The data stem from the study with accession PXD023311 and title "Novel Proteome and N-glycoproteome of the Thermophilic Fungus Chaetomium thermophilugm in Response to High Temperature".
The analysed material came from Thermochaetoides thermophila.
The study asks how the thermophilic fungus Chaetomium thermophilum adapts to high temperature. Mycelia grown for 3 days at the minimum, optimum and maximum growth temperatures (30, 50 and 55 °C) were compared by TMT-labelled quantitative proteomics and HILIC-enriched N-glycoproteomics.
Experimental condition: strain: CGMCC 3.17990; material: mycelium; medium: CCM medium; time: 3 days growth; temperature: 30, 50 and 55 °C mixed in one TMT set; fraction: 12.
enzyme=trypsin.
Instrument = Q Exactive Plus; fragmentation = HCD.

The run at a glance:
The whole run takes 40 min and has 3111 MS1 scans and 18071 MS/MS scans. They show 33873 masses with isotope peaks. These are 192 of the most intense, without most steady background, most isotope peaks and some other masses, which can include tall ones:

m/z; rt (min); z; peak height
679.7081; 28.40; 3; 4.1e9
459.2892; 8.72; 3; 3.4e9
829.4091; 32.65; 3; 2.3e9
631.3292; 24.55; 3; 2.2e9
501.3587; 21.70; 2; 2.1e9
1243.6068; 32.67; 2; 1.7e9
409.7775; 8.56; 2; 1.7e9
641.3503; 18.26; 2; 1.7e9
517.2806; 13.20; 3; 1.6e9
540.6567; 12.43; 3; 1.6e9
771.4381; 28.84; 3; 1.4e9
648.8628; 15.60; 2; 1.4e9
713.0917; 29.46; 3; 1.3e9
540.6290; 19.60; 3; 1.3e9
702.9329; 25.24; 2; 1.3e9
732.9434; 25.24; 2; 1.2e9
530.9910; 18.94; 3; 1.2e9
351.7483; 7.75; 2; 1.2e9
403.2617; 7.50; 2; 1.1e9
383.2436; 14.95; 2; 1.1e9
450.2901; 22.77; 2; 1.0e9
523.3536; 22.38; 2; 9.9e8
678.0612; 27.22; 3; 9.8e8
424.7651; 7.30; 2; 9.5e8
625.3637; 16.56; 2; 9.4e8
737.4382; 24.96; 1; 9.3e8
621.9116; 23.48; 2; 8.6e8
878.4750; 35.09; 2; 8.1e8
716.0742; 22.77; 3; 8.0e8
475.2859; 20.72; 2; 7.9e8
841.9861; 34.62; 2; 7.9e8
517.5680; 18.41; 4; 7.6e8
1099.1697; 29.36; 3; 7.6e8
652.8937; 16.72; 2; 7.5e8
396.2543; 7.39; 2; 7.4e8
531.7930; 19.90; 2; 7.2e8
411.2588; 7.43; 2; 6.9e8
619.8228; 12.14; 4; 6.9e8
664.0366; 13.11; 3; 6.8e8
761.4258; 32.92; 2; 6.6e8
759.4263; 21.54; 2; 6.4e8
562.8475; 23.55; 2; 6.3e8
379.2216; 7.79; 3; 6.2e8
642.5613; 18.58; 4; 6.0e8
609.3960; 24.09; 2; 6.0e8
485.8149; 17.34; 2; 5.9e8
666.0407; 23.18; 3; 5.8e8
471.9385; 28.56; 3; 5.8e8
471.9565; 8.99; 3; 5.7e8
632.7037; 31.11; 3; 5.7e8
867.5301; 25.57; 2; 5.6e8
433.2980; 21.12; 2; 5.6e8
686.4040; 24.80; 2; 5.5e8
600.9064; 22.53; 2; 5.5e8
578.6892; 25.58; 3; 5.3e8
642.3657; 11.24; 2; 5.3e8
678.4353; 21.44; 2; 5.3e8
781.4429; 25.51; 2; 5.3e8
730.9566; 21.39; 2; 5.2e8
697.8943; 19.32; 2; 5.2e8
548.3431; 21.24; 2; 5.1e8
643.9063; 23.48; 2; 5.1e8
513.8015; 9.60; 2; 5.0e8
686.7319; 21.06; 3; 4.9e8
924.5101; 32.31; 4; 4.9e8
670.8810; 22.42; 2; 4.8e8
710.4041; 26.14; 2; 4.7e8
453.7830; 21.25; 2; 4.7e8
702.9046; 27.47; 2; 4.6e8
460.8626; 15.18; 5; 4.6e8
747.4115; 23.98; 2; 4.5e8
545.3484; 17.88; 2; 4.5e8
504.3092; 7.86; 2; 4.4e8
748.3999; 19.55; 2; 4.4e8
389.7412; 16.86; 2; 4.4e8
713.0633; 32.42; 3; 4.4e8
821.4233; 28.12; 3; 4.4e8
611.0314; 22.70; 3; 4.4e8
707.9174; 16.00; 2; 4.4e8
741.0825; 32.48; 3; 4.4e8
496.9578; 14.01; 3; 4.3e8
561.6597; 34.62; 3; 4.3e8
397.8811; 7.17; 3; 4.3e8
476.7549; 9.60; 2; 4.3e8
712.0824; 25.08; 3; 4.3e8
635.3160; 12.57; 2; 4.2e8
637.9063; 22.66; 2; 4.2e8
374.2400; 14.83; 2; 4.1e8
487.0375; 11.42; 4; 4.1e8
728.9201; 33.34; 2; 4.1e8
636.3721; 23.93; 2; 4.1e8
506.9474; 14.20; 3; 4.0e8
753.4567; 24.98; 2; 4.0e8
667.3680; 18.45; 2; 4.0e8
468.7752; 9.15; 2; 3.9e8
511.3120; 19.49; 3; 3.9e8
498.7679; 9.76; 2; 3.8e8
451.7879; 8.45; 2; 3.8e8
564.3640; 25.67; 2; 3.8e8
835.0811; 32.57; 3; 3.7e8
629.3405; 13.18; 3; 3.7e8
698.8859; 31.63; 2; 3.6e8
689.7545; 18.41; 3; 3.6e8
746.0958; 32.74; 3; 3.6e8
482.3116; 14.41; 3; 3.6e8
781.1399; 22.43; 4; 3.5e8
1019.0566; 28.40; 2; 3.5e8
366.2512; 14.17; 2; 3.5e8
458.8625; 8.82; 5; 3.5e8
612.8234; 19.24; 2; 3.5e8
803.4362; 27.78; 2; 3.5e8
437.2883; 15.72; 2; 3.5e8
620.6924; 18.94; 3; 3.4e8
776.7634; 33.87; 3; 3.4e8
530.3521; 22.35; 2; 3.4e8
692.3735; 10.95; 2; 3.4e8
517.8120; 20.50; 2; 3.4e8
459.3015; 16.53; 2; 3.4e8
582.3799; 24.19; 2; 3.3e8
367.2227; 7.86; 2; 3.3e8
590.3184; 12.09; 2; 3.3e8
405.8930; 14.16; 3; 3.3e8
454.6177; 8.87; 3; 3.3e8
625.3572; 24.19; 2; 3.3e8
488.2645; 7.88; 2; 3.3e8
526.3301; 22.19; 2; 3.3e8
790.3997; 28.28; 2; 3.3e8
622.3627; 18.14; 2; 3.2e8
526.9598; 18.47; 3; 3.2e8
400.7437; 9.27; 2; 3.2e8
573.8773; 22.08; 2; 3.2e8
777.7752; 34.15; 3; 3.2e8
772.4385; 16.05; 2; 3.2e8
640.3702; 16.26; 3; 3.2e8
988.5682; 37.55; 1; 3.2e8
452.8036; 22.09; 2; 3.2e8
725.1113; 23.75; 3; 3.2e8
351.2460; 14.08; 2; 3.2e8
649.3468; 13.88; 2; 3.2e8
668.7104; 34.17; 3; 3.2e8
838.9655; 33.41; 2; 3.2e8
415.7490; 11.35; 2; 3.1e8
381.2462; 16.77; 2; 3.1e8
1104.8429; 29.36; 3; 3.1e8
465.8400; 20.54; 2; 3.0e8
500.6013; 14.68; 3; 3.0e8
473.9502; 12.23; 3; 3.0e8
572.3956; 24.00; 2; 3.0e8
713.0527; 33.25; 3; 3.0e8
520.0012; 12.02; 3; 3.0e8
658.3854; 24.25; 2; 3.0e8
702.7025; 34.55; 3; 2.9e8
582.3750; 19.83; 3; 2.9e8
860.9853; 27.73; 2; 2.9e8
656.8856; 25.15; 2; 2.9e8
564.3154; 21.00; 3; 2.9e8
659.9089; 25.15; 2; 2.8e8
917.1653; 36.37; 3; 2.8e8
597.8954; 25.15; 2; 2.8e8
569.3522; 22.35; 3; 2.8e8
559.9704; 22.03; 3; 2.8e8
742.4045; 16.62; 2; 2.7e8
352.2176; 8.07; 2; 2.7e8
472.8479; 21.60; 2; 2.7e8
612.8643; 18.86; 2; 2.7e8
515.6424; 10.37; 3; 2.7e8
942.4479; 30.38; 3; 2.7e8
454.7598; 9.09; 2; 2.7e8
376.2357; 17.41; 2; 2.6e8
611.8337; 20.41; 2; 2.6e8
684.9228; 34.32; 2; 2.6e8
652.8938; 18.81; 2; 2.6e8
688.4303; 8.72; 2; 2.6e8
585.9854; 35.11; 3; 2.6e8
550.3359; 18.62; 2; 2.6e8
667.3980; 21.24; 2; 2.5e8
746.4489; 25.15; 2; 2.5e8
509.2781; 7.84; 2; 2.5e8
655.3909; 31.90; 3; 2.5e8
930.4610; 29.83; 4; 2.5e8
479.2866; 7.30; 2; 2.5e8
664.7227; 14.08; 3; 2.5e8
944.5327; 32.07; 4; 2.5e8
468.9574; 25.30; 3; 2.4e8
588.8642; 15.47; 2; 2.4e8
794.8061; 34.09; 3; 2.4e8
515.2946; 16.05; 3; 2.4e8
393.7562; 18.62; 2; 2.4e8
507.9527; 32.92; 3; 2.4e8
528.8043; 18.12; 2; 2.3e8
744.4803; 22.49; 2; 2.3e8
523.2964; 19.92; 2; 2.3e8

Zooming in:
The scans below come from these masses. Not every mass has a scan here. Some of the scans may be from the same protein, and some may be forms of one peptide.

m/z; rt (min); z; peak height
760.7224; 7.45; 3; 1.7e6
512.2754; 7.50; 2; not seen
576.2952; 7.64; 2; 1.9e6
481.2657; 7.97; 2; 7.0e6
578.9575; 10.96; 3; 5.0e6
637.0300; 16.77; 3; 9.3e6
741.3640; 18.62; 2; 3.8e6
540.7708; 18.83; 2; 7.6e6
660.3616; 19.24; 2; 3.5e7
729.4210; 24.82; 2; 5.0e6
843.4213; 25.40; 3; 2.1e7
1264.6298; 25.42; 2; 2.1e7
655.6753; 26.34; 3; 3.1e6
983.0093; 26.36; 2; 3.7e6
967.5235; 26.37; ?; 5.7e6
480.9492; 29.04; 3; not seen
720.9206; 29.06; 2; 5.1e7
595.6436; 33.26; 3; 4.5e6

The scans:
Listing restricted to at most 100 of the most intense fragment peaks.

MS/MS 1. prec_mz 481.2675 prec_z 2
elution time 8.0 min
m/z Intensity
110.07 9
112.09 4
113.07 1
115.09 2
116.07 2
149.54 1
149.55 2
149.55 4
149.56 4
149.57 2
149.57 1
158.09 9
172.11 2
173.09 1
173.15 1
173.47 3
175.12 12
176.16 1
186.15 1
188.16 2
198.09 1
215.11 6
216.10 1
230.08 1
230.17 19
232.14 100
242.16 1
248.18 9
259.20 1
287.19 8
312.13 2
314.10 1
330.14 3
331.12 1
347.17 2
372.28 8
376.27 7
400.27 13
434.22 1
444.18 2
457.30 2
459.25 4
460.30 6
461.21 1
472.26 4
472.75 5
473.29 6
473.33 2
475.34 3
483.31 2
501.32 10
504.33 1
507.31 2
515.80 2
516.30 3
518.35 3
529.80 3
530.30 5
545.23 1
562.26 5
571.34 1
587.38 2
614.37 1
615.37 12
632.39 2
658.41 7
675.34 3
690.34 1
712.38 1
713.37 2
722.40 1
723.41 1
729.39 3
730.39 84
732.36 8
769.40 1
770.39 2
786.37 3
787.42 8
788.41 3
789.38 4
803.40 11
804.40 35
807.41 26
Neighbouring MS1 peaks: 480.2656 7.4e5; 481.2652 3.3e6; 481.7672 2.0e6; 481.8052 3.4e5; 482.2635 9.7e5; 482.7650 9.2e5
Proposed peptide: [TMT6plex]-GITNDGR (confidence 99%)
Peak labels: 112.09 is Imm-R-NH3 | 158.09 is y1-NH3 | 175.12 is y1 | 198.09 is TN-H2O internal | 215.11 is y2-NH3 | 216.10 is TN internal | 230.08 is ND internal | 230.17 is intact tag | 232.14 is y2 | 259.20 is a1 | 287.19 is b1 | 330.14 is y3-NH3 | 331.12 is TND internal | 347.17 is y3 | 372.28 is a2 | 400.27 is b2 | 444.18 is y4-NH3 | 461.21 is y4 | 472.26 is precursor-H2O++ | 472.75 is precursor-NH3++ | 473.33 is a3 | 483.31 is b3-H2O | 501.32 is b3 | 545.23 is y5-NH3 | 562.26 is y5 | 615.37 is b4 | 675.34 is y6 | 712.38 is b5-H2O | 713.37 is b5-NH3 | 730.39 is b5 | 769.40 is b6-H2O | 770.39 is b6-NH3 | 787.42 is b6

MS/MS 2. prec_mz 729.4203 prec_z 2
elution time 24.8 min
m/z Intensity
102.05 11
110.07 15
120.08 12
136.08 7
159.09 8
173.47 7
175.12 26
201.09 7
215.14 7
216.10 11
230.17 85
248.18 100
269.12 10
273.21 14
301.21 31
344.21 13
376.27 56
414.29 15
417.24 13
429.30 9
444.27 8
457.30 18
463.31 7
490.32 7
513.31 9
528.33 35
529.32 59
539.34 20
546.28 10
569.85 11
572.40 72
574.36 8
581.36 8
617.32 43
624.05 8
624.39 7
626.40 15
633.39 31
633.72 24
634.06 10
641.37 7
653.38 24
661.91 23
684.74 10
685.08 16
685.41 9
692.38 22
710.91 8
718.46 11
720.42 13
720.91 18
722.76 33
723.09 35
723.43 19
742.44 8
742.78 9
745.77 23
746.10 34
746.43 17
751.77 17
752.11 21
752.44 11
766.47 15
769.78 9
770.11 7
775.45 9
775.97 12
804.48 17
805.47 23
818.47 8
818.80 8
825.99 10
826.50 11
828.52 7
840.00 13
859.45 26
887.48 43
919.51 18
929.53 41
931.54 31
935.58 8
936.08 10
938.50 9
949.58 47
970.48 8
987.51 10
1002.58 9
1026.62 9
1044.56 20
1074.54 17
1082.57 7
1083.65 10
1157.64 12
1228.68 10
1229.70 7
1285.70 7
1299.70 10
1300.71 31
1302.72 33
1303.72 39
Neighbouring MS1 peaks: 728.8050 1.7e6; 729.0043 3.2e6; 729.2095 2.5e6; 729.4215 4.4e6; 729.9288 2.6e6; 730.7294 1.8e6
Proposed peptide: [TMT6plex]-AIDYLNYK[TMT6plex] (confidence 99%)
Peak labels: 136.08 is Imm-Y | 230.17 is intact tag | 273.21 is a1 | 301.21 is b1 | 376.27 is y1 | 414.29 is b2 | 529.32 is b3 | 539.34 is y2 | 653.38 is y3 | 692.38 is b4 | 720.42 is precursor-H2O++ | 720.91 is precursor-NH3++ | 766.47 is y4 | 805.47 is b5 | 919.51 is b6 | 929.53 is y5 | 1044.56 is y6 | 1082.57 is b7 | 1157.64 is y7

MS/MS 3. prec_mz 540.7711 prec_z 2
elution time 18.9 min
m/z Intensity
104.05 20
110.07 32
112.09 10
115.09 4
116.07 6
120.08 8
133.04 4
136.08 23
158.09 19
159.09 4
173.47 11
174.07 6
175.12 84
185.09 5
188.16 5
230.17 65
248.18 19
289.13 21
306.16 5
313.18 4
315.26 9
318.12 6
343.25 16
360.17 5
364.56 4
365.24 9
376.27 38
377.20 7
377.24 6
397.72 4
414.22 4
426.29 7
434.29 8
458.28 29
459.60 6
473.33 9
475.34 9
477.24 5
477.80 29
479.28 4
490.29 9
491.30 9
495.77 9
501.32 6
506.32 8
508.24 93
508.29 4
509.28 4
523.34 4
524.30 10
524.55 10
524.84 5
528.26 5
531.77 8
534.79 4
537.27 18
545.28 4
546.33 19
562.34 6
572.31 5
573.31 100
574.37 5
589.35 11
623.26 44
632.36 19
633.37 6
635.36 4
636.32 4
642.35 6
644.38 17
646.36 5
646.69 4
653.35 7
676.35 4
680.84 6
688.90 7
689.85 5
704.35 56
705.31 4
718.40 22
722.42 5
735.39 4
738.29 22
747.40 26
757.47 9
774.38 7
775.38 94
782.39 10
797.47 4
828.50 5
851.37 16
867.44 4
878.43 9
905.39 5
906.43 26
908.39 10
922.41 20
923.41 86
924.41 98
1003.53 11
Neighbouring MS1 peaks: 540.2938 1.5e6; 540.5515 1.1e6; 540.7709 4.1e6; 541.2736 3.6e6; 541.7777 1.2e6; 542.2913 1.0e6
Proposed peptide: [TMT6plex]-LDDMAMR (confidence 99%)
Peak labels: 104.05 is Imm-M | 112.09 is Imm-R-NH3 | 158.09 is y1-NH3 | 175.12 is y1 | 230.17 is intact tag | 289.13 is y2-NH3 | 306.16 is y2 | 315.26 is a1 | 343.25 is b1 | 360.17 is y3-NH3 | 458.28 is b2 | 508.24 is y4 | 531.77 is precursor-H2O++ | 573.31 is b3 | 623.26 is y5 | 676.35 is a4 | 704.35 is b4 | 738.29 is y6 | 775.38 is b5 | 878.43 is a6 | 906.43 is b6

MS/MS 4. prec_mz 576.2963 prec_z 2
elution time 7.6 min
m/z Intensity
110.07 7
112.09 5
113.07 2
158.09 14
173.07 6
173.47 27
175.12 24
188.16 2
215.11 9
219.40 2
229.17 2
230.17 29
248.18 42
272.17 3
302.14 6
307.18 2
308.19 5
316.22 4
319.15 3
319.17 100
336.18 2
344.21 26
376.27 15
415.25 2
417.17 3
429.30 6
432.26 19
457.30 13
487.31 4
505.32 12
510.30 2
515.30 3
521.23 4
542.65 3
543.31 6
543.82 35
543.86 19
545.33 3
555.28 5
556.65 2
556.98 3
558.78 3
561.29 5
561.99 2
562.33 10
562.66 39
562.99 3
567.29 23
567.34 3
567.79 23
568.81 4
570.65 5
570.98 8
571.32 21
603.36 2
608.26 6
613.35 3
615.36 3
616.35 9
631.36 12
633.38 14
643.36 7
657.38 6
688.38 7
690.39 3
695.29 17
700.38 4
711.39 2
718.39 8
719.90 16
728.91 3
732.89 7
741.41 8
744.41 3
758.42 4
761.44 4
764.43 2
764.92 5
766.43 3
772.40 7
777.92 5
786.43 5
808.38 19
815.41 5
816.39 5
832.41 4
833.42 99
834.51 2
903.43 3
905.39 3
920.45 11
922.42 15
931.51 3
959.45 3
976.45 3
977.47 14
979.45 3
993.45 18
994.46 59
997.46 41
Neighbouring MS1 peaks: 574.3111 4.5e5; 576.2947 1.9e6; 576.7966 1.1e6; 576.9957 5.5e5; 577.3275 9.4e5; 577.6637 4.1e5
Proposed peptide: [TMT6plex]-NLSSSDSGR (confidence 99%)
Peak labels: 112.09 is Imm-R-NH3 | 158.09 is y1-NH3 | 175.12 is y1 | 215.11 is y2-NH3 | 230.17 is intact tag | 302.14 is y3-NH3 | 316.22 is a1 | 319.17 is y3 | 344.21 is b1 | 417.17 is y4-NH3 | 429.30 is a2 | 457.30 is b2 | 521.23 is y5 | 567.29 is precursor-H2O++ | 567.79 is precursor-NH3++ | 603.36 is a4 | 608.26 is y6 | 613.35 is b4-H2O | 631.36 is b4 | 690.39 is a5 | 695.29 is y7 | 700.38 is b5-H2O | 718.39 is b5 | 808.38 is y8 | 815.41 is b6-H2O | 816.39 is b6-NH3 | 833.42 is b6 | 903.43 is b7-NH3 | 920.45 is b7 | 959.45 is b8-H2O | 977.47 is b8

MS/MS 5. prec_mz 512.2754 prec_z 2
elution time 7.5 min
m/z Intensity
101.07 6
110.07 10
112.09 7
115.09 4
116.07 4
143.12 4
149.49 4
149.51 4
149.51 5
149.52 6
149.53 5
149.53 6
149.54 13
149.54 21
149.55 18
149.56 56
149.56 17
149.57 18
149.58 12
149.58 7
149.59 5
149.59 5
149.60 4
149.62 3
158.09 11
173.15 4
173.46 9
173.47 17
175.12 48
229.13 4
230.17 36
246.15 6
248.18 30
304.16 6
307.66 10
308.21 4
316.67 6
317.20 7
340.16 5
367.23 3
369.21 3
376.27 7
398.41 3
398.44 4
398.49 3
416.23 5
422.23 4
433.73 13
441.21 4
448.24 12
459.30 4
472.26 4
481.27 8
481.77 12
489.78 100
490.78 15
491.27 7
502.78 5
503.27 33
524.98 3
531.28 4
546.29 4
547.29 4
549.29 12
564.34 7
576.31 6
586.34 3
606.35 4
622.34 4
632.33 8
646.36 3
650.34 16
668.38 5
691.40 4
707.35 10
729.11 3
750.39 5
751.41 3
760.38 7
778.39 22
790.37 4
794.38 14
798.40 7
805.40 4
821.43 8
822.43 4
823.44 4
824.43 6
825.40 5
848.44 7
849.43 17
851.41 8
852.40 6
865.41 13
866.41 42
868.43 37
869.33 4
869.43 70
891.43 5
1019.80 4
Proposed peptide: [TMT6plex]-SMTTQAR (confidence 98%)
Peak labels: 101.07 is Imm-Q | 112.09 is Imm-R-NH3 | 158.09 is y1-NH3 | 175.12 is y1 | 229.13 is y2-NH3 | 230.17 is intact tag | 246.15 is y2 | 317.20 is b1 | 448.24 is b2 | 503.27 is precursor-H2O++ | 531.28 is b3-H2O | 549.29 is b3 | 576.31 is y5 | 622.34 is a4 | 632.33 is b4-H2O | 650.34 is b4 | 707.35 is y6 | 750.39 is a5 | 760.38 is b5-H2O | 778.39 is b5 | 821.43 is a6 | 849.43 is b6

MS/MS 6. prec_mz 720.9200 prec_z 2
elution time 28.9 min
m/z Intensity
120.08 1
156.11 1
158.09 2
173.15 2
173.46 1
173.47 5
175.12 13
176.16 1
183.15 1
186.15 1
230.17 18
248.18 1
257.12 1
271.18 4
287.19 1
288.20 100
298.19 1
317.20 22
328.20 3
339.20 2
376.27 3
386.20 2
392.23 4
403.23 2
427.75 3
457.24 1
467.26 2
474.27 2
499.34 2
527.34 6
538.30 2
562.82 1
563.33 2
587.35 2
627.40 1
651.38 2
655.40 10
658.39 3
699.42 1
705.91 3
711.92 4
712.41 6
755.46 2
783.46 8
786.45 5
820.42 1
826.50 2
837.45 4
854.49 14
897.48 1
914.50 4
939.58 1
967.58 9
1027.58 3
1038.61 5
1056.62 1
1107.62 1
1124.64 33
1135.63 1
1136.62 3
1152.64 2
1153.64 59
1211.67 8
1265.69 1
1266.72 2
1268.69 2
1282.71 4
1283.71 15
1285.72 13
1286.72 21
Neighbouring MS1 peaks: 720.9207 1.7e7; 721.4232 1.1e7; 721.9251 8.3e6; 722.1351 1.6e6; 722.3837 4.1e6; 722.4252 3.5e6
Proposed peptide: [TMT6plex]-SPLQQAIADIR (confidence 99%)
Peak labels: 158.09 is y1-NH3 | 175.12 is y1 | 230.17 is intact tag | 257.12 is QQ internal | 271.18 is y2-NH3 | 288.20 is y2 | 317.20 is b1 | 339.20 is PLQ internal | 386.20 is y3-NH3 | 403.23 is y3 | 457.24 is y4-NH3 | 467.26 is PLQQ internal | 474.27 is y4 | 499.34 is a3 | 527.34 is b3 | 538.30 is PLQQA internal | 562.82 is y10++ | 563.33 is y10++ iso1 | 587.35 is y5 | 627.40 is a4 | 651.38 is PLQQAI internal | 655.40 is b4 | 658.39 is y6 | 711.92 is precursor-H2O++ | 712.41 is precursor-NH3++ | 755.46 is a5 | 783.46 is b5 | 786.45 is y7 | 826.50 is a6 | 854.49 is b6 | 897.48 is y8-NH3 | 914.50 is y8 | 939.58 is a7 | 967.58 is b7 | 1027.58 is y9 | 1038.61 is b8 | 1124.64 is y10 | 1135.63 is b9-H2O | 1136.62 is b9-NH3 | 1153.64 is b9 | 1266.72 is b10

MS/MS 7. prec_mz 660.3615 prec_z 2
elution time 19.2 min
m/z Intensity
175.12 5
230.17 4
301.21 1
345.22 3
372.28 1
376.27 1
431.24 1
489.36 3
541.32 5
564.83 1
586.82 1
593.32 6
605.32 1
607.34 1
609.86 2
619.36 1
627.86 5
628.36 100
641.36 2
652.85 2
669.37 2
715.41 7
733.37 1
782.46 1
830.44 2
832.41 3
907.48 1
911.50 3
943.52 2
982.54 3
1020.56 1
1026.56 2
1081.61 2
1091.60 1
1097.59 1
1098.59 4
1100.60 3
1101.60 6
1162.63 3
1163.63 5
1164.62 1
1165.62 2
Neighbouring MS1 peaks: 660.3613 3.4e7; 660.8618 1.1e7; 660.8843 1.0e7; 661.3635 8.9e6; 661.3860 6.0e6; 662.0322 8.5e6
Proposed peptide: [TMT6plex]-M[Oxidation]LDQLEAVR (confidence 90%)
Peak labels: 175.12 is y1 | 230.17 is intact tag | 345.22 is y3 | 541.32 is b3-CH4SO | 605.32 is b3 | 628.36 is precursor-CH4SO++ | 669.37 is b4-CH4SO | 715.41 is y6 | 733.37 is b4 | 782.46 is b5-CH4SO | 830.44 is y7 | 911.50 is b6-CH4SO | 943.52 is y8 | 982.54 is b7-CH4SO | 1081.61 is b8-CH4SO

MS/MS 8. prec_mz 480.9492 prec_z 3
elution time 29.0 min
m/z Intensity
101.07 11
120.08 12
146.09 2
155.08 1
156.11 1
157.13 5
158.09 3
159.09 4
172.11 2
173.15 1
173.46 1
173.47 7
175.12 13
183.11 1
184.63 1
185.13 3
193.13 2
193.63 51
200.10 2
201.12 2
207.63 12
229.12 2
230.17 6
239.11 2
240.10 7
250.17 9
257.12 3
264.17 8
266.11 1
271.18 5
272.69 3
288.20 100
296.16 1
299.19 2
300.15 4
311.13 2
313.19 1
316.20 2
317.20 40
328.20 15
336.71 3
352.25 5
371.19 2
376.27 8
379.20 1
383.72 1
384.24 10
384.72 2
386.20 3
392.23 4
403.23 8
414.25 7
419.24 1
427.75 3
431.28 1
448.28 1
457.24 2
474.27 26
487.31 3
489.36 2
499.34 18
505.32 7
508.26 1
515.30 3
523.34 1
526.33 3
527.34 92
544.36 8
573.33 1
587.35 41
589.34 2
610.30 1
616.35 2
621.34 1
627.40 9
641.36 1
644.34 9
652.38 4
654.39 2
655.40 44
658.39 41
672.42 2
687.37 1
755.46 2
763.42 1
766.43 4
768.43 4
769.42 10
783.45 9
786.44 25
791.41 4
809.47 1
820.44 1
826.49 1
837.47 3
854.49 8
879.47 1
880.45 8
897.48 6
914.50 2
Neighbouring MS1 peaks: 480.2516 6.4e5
Same neutral mass as scan 6, at another charge and at about the same time. Recurring here: scan 6's y1, y2, y3, y4, y5, y6, y7 and y8.
Proposed peptide: [TMT6plex]-SPLQQAIADIR (confidence 99%)
Peak labels: 101.07 is Imm-Q | 157.13 is AI-CO internal | 158.09 is y1-NH3 | 172.11 is QA-CO internal | 175.12 is y1 | 185.13 is AI internal | 200.10 is QA internal | 201.12 is DI-CO internal | 229.12 is DI internal | 230.17 is intact tag | 257.12 is QQ internal | 271.18 is y2-NH3 | 288.20 is y2 | 300.15 is IAD internal | 313.19 is QAI internal | 317.20 is b1 | 371.19 is AIAD internal | 384.72 is y7-H2O++ | 386.20 is y3-NH3 | 403.23 is y3 | 414.25 is b2 | 457.24 is y4-NH3 | 474.27 is y4 | 499.34 is a3 | 527.34 is b3 | 587.35 is y5 | 627.40 is a4 | 641.36 is y6-NH3 | 655.40 is b4 | 658.39 is y6 | 755.46 is a5 | 766.43 is b5-NH3 | 768.43 is y7-H2O | 769.42 is y7-NH3 | 783.45 is b5 | 786.44 is y7 | 826.49 is a6 | 837.47 is b6-NH3 | 854.49 is b6 | 897.48 is y8-NH3 | 914.50 is y8

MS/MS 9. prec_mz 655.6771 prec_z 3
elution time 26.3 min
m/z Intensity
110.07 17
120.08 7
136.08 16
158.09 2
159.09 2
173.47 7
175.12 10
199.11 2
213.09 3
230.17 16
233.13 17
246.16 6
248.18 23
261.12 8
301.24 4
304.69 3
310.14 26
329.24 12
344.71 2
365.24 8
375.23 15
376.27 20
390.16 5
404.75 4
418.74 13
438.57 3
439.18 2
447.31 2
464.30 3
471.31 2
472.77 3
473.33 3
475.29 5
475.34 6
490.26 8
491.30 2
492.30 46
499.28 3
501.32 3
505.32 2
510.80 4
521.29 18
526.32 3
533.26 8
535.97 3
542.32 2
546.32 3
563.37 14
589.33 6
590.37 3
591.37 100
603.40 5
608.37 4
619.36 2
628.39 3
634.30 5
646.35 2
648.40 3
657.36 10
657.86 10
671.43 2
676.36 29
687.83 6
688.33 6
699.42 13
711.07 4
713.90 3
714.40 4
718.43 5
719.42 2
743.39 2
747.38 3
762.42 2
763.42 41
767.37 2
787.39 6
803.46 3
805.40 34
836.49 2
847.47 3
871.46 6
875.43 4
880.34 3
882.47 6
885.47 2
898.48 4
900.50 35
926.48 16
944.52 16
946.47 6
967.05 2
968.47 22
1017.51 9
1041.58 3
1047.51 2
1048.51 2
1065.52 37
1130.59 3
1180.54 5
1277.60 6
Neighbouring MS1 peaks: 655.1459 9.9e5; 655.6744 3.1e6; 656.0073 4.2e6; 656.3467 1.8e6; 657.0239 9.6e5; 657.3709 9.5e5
Proposed peptide: [TMT6plex]-VYVPPDPYESVDSLR (confidence 99%)
Peak labels: 136.08 is Imm-Y | 158.09 is y1-NH3 | 175.12 is y1 | 213.09 is PD internal | 230.17 is intact tag | 233.13 is PY-CO internal | 261.12 is PY internal | 301.24 is a1 | 310.14 is PPD internal | 329.24 is b1 | 375.23 is y3 | 390.16 is PYE internal | 464.30 is a2 | 490.26 is y4 | 492.30 is b2 | 533.26 is y9++ | 563.37 is a3 | 589.33 is y5 | 591.37 is b3 | 676.36 is y6 | 687.83 is y12++ | 688.33 is y12++ iso1 | 787.39 is y7-H2O | 805.40 is y7 | 900.50 is b6 | 968.47 is y8 | 1047.51 is y9-H2O | 1048.51 is y9-H2O iso1 | 1065.52 is y9 | 1180.54 is y10 | 1277.60 is y11

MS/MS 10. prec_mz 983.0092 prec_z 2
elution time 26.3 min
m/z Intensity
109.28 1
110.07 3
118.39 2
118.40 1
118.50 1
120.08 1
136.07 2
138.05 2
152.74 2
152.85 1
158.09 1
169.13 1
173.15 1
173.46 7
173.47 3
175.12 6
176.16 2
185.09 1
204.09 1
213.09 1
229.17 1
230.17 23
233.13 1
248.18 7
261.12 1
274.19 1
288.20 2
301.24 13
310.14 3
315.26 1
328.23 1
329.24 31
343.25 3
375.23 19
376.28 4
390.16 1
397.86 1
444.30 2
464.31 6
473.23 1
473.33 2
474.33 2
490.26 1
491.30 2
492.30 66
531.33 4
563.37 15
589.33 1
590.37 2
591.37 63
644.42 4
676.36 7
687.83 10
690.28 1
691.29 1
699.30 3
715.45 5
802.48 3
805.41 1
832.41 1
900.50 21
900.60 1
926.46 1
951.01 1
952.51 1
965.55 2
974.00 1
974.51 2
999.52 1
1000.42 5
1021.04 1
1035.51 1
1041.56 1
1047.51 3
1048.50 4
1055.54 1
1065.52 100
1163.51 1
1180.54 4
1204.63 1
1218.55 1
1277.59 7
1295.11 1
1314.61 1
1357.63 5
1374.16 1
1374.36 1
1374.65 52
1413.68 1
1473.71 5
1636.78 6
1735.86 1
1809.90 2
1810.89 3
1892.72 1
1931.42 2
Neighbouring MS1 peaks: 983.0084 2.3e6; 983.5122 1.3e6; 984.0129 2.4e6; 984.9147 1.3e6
Same neutral mass as scan 9, in a different charge state and at about the same time. Shared peaks include that scan's y4, y5, y6, y7, y9, y10, y11 and y12++.
Proposed peptide: [TMT6plex]-VYVPPDPYESVDSLR (confidence 99%)
Peak labels: 136.07 is Imm-Y | 158.09 is y1-NH3 | 175.12 is y1 | 185.09 is PD-CO internal | 213.09 is PD internal | 230.17 is intact tag | 233.13 is PY-CO internal | 261.12 is PY internal | 288.20 is y2 | 301.24 is a1 | 310.14 is PPD internal | 329.24 is b1 | 375.23 is y3 | 390.16 is PYE internal | 464.31 is a2 | 473.23 is y4-NH3 | 490.26 is y4 | 492.30 is b2 | 563.37 is a3 | 589.33 is y5 | 591.37 is b3 | 676.36 is y6 | 687.83 is y12++ | 691.29 is PYESVD internal | 699.30 is PPDPYE internal | 805.41 is y7 | 900.50 is b6 | 974.00 is precursor-H2O++ | 1047.51 is y9-H2O | 1065.52 is y9 | 1163.51 is y10-NH3 | 1180.54 is y10 | 1277.59 is y11 | 1357.63 is y12-NH3 | 1374.65 is y12 | 1473.71 is y13 | 1636.78 is y14

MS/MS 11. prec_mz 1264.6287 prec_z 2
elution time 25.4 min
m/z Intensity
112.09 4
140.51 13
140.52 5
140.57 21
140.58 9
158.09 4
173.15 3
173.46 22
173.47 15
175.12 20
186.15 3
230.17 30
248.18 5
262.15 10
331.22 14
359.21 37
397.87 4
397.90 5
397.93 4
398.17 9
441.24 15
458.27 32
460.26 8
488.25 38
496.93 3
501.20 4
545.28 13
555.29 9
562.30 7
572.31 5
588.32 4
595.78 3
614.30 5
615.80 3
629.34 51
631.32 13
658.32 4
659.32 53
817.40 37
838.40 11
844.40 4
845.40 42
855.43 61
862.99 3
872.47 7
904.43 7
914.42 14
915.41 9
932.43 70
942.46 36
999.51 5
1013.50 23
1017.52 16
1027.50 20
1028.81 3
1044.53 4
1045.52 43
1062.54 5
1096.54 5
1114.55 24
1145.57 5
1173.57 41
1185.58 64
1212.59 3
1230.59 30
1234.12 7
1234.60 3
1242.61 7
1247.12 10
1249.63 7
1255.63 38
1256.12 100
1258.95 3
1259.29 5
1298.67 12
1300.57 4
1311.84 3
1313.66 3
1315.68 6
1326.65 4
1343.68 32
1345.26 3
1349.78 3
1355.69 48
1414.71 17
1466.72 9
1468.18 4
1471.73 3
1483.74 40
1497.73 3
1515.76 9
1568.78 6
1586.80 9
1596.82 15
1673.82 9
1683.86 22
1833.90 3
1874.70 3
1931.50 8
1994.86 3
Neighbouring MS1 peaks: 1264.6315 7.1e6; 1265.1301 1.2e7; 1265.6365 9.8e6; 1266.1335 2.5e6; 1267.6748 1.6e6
Proposed peptide: [TMT6plex]-EEGNWSIQGIATASPEGNPVSR (confidence 99%)
Peak labels: 112.09 is Imm-R-NH3 | 158.09 is y1-NH3 | 175.12 is y1 | 230.17 is intact tag | 262.15 is y2 | 331.22 is a1 | 359.21 is b1 | 398.17 is PEGN internal | 441.24 is y4-NH3 | 458.27 is y4 | 460.26 is a2 | 488.25 is b2 | 545.28 is b3 | 555.29 is y5-NH3 | 572.31 is y5 | 629.34 is y6 | 631.32 is a4 | 659.32 is b4 | 817.40 is a5 | 838.40 is y8-NH3 | 845.40 is b5 | 855.43 is y8 | 904.43 is a6 | 914.42 is b6-H2O | 915.41 is b6-NH3 | 932.43 is b6 | 942.46 is y9 | 1013.50 is y10 | 1017.52 is a7 | 1027.50 is b7-H2O | 1045.52 is b7 | 1096.54 is y11-H2O | 1114.55 is y11 | 1145.57 is a8 | 1173.57 is b8 | 1185.58 is y12 | 1212.59 is b9-H2O | 1230.59 is b9 | 1255.63 is precursor-H2O++ | 1256.12 is precursor-NH3++ | 1298.67 is y13 | 1315.68 is a10 | 1326.65 is b10-NH3 | 1343.68 is b10 | 1355.69 is y14 | 1414.71 is b11 | 1466.72 is y15-NH3 | 1483.74 is y15 | 1515.76 is b12 | 1568.78 is b13-H2O | 1586.80 is b13 | 1596.82 is y16 | 1673.82 is b14 | 1683.86 is y17

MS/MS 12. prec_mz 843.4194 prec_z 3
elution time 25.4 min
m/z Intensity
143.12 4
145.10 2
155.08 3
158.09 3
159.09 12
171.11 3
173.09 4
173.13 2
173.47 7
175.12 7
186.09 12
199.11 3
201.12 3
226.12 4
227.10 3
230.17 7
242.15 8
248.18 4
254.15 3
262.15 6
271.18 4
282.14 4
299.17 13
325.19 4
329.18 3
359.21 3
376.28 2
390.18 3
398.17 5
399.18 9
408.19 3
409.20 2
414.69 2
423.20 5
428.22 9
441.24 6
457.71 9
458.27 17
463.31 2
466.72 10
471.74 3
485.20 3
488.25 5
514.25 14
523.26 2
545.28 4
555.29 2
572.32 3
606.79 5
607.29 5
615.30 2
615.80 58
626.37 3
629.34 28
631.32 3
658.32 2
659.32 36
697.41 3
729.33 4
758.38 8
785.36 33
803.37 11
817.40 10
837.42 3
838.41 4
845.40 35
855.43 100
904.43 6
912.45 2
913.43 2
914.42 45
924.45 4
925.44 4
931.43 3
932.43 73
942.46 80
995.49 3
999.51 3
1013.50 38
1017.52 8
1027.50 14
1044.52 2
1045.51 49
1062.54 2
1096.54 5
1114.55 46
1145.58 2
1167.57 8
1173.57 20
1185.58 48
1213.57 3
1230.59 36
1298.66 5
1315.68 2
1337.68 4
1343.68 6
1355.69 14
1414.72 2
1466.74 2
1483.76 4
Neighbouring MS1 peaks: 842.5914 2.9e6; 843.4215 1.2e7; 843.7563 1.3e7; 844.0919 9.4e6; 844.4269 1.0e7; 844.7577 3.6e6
Same neutral mass as scan 11, in a different charge state and at about the same time. Shared peaks include scan 11's y8, y9, y10, y11, y12, y13, y14 and y15.
Proposed peptide: [TMT6plex]-EEGNWSIQGIATASPEGNPVSR (confidence 99%)
Peak labels: 143.12 is GI-CO internal | 145.10 is AT-CO internal | 155.08 is AT-H2O internal | 158.09 is y1-NH3 | 159.09 is Imm-W | 171.11 is GI internal | 173.09 is AT internal | 173.13 is SI-CO internal | 175.12 is y1 | 186.09 is QG internal | 199.11 is PE-CO internal | 201.12 is SI internal | 227.10 is PE internal | 230.17 is intact tag | 242.15 is IQ internal | 262.15 is y2 | 299.17 is IQG internal | 329.18 is SIQ internal | 359.21 is b1 | 398.17 is PEGN internal | 428.22 is y8++ | 441.24 is y4-NH3 | 458.27 is y4 | 471.74 is y9++ | 488.25 is b2 | 545.28 is b3 | 555.29 is y5-NH3 | 572.32 is y5 | 629.34 is y6 | 631.32 is a4 | 659.32 is b4 | 758.38 is y7 | 817.40 is a5 | 837.42 is precursor-H2O+++ | 838.41 is y8-NH3 | 845.40 is b5 | 855.43 is y8 | 904.43 is a6 | 914.42 is b6-H2O | 924.45 is y9-H2O | 925.44 is y9-NH3 | 932.43 is b6 | 942.46 is y9 | 995.49 is y10-H2O | 1013.50 is y10 | 1017.52 is a7 | 1027.50 is b7-H2O | 1045.51 is b7 | 1096.54 is y11-H2O | 1114.55 is y11 | 1145.58 is a8 | 1167.57 is y12-H2O | 1173.57 is b8 | 1185.58 is y12 | 1213.57 is b9-NH3 | 1230.59 is b9 | 1298.66 is y13 | 1315.68 is a10 | 1337.68 is y14-H2O | 1343.68 is b10 | 1355.69 is y14 | 1414.72 is b11 | 1483.76 is y15

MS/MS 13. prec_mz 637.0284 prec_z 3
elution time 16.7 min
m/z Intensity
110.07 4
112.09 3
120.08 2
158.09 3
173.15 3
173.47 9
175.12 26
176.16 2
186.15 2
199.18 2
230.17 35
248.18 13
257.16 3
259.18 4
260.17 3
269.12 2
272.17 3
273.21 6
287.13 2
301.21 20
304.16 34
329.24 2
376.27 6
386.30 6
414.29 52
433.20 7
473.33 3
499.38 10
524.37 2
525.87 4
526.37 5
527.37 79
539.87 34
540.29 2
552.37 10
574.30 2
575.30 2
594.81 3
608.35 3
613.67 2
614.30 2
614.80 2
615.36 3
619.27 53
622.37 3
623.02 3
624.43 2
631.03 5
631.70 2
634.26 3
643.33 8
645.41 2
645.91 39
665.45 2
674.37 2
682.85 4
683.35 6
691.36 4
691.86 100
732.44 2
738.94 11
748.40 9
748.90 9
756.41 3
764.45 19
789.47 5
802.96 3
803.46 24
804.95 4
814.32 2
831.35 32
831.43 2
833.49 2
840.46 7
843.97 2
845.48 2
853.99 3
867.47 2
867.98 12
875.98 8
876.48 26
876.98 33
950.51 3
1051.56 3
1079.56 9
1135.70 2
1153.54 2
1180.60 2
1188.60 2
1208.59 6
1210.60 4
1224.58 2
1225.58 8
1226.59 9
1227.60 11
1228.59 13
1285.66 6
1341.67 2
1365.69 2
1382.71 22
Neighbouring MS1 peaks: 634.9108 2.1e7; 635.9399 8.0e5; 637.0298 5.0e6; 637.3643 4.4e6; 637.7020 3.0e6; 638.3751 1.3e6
Proposed peptide: [TMT6plex]-ALIPPK[TMT6plex]PDGEEER (confidence 99%)
Peak labels: 112.09 is Imm-R-NH3 | 158.09 is y1-NH3 | 175.12 is y1 | 230.17 is intact tag | 273.21 is a1 | 287.13 is y2-NH3 | 301.21 is b1 | 304.16 is y2 | 386.30 is a2 | 414.29 is b2 | 433.20 is y3 | 499.38 is a3 | 527.37 is b3 | 539.87 is b6++ | 552.37 is PPK[TMT6plex] internal | 594.81 is y8++ | 619.27 is y5 | 624.43 is b4 | 631.03 is precursor-H2O+++ | 643.33 is y9++ | 645.91 is b8++ | 665.45 is IPPK[TMT6plex] internal | 682.85 is y10-H2O++ | 683.35 is y10-NH3++ | 691.86 is y10++ | 738.94 is b10++ | 748.40 is y11++ | 748.90 is y11++ iso1 | 764.45 is PPK[TMT6plex]PD internal | 803.46 is b11++ | 804.95 is y12++ | 814.32 is y7-NH3 | 831.35 is y7 | 867.98 is b12++ | 1188.60 is y8 | 1285.66 is y9 | 1365.69 is y10-NH3 | 1382.71 is y10

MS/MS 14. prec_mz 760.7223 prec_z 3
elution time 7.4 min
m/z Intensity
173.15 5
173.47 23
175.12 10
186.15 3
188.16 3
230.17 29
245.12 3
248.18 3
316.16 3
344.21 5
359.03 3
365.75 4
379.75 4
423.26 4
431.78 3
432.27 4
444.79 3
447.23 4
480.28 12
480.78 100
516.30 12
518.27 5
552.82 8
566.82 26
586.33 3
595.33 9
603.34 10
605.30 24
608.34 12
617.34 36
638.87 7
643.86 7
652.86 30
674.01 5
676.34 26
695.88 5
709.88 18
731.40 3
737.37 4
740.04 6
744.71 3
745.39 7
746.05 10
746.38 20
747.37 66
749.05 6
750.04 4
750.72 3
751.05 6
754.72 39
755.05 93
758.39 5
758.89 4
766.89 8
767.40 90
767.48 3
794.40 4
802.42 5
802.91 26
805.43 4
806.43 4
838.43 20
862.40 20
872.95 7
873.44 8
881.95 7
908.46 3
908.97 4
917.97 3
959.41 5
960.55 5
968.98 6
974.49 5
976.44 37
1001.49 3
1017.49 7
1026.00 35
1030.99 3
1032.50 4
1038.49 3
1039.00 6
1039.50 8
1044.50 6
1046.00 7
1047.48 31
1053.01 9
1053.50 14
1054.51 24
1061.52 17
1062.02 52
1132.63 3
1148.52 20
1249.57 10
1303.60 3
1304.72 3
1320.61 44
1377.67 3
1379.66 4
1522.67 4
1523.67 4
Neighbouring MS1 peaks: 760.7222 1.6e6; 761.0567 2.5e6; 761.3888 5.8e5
Proposed peptide: [TMT6plex]-NK[TMT6plex]SD[Carbamidomethyl]ATTANDAASANASR (confidence 50%); alternatively none of these (confidence 50%)
Peak labels: 175.12 is y1 | 230.17 is intact tag | 245.12 is y2-NH3 | 316.16 is y3-NH3 | 344.21 is b1 | 447.23 is y4 | 480.78 is b4++ | 516.30 is b5++ | 518.27 is y5 | 566.82 is b6++ | 605.30 is y6 | 608.34 is b7-H2O++ | 617.34 is b7++ | 643.86 is b8-H2O++ | 652.86 is b8++ | 676.34 is y7 | 709.88 is b9++ | 747.37 is y8 | 754.72 is precursor-H2O+++ | 755.05 is precursor-NH3+++ | 758.39 is b10-H2O++ | 758.89 is b10-NH3++ | 767.40 is b10++ | 794.40 is b11-NH3++ | 802.91 is b11++ | 838.43 is b12++ | 862.40 is y9 | 872.95 is b13-H2O++ | 873.44 is b13-NH3++ | 881.95 is b13++ | 908.46 is b14-H2O++ | 908.97 is b14-H2O++ iso1 | 959.41 is y10-NH3 | 960.55 is b4 | 968.98 is y17++ | 974.49 is b15++ | 976.44 is y10 | 1001.49 is b16-NH3++ | 1047.48 is y11 | 1132.63 is b6 | 1148.52 is y12 | 1249.57 is y13 | 1304.72 is b8 | 1320.61 is y14

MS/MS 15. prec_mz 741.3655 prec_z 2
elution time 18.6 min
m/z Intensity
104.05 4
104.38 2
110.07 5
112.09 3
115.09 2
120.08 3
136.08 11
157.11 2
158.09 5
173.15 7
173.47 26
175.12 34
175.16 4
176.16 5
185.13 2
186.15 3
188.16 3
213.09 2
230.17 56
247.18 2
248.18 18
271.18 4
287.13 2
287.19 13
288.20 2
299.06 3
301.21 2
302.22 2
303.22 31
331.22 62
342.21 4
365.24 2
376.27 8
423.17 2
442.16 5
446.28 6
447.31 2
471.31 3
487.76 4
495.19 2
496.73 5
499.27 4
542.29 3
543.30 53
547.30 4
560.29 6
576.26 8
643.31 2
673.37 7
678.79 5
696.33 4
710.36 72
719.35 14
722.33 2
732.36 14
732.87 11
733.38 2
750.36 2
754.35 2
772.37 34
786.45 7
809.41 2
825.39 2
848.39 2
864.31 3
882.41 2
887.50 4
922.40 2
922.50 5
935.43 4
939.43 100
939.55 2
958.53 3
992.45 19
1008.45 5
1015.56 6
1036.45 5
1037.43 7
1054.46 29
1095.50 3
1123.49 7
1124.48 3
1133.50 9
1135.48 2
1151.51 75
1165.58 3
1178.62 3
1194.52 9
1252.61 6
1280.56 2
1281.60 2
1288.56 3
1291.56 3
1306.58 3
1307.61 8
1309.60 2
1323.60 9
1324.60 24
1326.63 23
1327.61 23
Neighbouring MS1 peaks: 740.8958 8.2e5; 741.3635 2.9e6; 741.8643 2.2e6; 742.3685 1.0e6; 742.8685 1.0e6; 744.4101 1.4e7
Proposed peptide: [TMT6plex]-TPN[Deamidated]GGDYGMALR (confidence 99%)
Peak labels: 104.05 is Imm-M | 112.09 is Imm-R-NH3 | 136.08 is Imm-Y | 157.11 is y1-H2O | 158.09 is y1-NH3 | 175.12 is y1 | 185.13 is AL internal | 213.09 is PN[Deamidated] internal | 230.17 is intact tag | 271.18 is y2-NH3 | 288.20 is y2 | 303.22 is a1 | 331.22 is b1 | 342.21 is y3-NH3 | 423.17 is YGMA internal | 442.16 is PN[Deamidated]GGD internal | 543.30 is b3 | 547.30 is y5 | 576.26 is y11++ | 710.36 is y6 | 732.36 is precursor-H2O++ | 754.35 is b6-H2O | 772.37 is b6 | 825.39 is y7 | 882.41 is y8 | 922.40 is y9-NH3 | 935.43 is b7 | 939.43 is y9 | 992.45 is b8 | 1036.45 is y10-H2O | 1037.43 is y10-NH3 | 1054.46 is y10 | 1095.50 is a9 | 1123.49 is b9 | 1133.50 is y11-H2O | 1151.51 is y11 | 1194.52 is b10 | 1307.61 is b11

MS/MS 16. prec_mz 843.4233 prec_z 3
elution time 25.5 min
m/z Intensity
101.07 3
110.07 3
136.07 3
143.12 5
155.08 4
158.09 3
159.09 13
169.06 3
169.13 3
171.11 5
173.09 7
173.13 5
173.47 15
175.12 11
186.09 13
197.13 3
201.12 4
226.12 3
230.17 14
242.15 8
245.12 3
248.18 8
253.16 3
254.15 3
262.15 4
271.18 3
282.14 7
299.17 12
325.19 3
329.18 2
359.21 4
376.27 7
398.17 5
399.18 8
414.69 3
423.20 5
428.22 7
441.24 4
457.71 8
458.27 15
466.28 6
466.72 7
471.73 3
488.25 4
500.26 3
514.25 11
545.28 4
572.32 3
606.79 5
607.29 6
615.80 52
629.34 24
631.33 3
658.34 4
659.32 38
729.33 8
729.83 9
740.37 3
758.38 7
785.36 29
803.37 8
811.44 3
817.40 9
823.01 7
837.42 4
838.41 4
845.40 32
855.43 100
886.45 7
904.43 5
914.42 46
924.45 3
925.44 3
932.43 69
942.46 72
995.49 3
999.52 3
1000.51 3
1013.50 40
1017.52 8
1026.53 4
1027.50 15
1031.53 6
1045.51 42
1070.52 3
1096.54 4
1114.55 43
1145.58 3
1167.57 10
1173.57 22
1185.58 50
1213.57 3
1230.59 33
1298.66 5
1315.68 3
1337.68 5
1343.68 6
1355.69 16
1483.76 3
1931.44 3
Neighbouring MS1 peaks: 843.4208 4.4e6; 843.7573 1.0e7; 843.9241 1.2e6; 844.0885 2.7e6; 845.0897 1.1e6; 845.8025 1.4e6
Same neutral mass as scan 11, in a different charge state and at about the same time. The peaks in common include scan 11's y8, y9, y10, y11, y12, y13, y14 and y15.
Proposed peptide: [TMT6plex]-EEGNWSIQGIATASPEGNPVSR (confidence 99%)
Peak labels: 101.07 is Imm-Q | 143.12 is GI-CO internal | 155.08 is AT-H2O internal | 158.09 is y1-NH3 | 159.09 is Imm-W | 169.13 is PV-CO internal | 171.11 is GI internal | 173.09 is AT internal | 173.13 is SI-CO internal | 175.12 is y1 | 186.09 is QG internal | 197.13 is PV internal | 201.12 is SI internal | 230.17 is intact tag | 242.15 is IQ internal | 245.12 is y2-NH3 | 262.15 is y2 | 299.17 is IQG internal | 329.18 is SIQ internal | 359.21 is b1 | 398.17 is PEGN internal | 428.22 is y8++ | 441.24 is y4-NH3 | 458.27 is y4 | 471.73 is y9++ | 488.25 is b2 | 545.28 is b3 | 572.32 is y5 | 629.34 is y6 | 659.32 is b4 | 740.37 is y7-H2O | 758.38 is y7 | 817.40 is a5 | 837.42 is precursor-H2O+++ | 838.41 is y8-NH3 | 845.40 is b5 | 855.43 is y8 | 904.43 is a6 | 914.42 is b6-H2O | 924.45 is y9-H2O | 925.44 is y9-NH3 | 932.43 is b6 | 942.46 is y9 | 995.49 is y10-H2O | 1013.50 is y10 | 1017.52 is a7 | 1027.50 is b7-H2O | 1045.51 is b7 | 1096.54 is y11-H2O | 1114.55 is y11 | 1145.58 is a8 | 1167.57 is y12-H2O | 1173.57 is b8 | 1185.58 is y12 | 1213.57 is b9-NH3 | 1230.59 is b9 | 1298.66 is y13 | 1315.68 is a10 | 1337.68 is y14-H2O | 1343.68 is b10 | 1355.69 is y14 | 1483.76 is y15

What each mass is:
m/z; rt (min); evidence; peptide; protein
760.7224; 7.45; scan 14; [TMT6plex]-NK[TMT6plex]SD[Carbamidomethyl]ATTANDAASANASR (only a guess); RNA polymerase II degradation factor 1 (G0S6P4), if the peptide is right
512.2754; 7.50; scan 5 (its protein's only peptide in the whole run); [TMT6plex]-SMTTQAR; Mitochondrial import inner membrane translocase subunit (G0SFI0) (rests on one peptide)
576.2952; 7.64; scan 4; [TMT6plex]-NLSSSDSGR; GTPase-activator protein for rho-like GTPases-like protein (G0SCH7)
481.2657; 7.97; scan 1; [TMT6plex]-GITNDGR; DUF3500 domain-containing protein (G0SEV6)
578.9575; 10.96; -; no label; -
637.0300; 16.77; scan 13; [TMT6plex]-ALIPPK[TMT6plex]PDGEEER; GTPase-activator protein for rho-like GTPases-like protein (G0SCH7)
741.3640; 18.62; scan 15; [TMT6plex]-TPN[Deamidated]GGDYGMALR; DUF3500 domain-containing protein (G0SEV6)
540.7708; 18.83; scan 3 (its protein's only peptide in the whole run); [TMT6plex]-LDDMAMR; Beta-glucosidase cel3A (G0S404) (rests on one peptide)
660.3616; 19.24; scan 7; [TMT6plex]-M[Oxidation]LDQLEAVR; RNA polymerase II degradation factor 1 (G0S6P4)
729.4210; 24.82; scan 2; [TMT6plex]-AIDYLNYK[TMT6plex]; GTPase-activator protein for rho-like GTPases-like protein (G0SCH7)
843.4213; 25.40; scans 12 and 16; [TMT6plex]-EEGNWSIQGIATASPEGNPVSR; Probable aspartate--tRNA ligase, cytoplasmic (G0S1S7)
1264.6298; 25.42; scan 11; [TMT6plex]-EEGNWSIQGIATASPEGNPVSR; Probable aspartate--tRNA ligase, cytoplasmic (G0S1S7)
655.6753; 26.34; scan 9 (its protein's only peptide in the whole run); [TMT6plex]-VYVPPDPYESVDSLR; Tr-type G domain-containing protein (G0S877) (rests on one peptide)
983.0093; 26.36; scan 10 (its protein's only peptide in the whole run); [TMT6plex]-VYVPPDPYESVDSLR; Tr-type G domain-containing protein (G0S877) (rests on one peptide)
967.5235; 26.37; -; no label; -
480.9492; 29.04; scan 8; [TMT6plex]-SPLQQAIADIR; Probable aspartate--tRNA ligase, cytoplasmic (G0S1S7)
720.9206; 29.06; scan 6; [TMT6plex]-SPLQQAIADIR; Probable aspartate--tRNA ligase, cytoplasmic (G0S1S7)
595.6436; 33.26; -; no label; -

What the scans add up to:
- Scans 1 and 15: 2 peptides of DUF3500 domain-containing protein (CTHT_0059850, G0SEV6, Chaetomium thermophilum). These scans cover residues 62-68 and 397-408 of its 425 residues.
- Scans 2, 4 and 13: 3 peptides of GTPase-activator protein for rho-like GTPases-like protein (CTHT_0057270, G0SCH7, Chaetomium thermophilum). These scans cover residues 426-433, 605-617 and 634-642 of its 702 residues.
- Scans 6, 8, 11, 12 and 16: 2 peptides of Probable aspartate--tRNA ligase, cytoplasmic (CTHT_0014660, G0S1S7, Chaetomium thermophilum). These scans cover residues 147-168 and 277-287 of its 598 residues.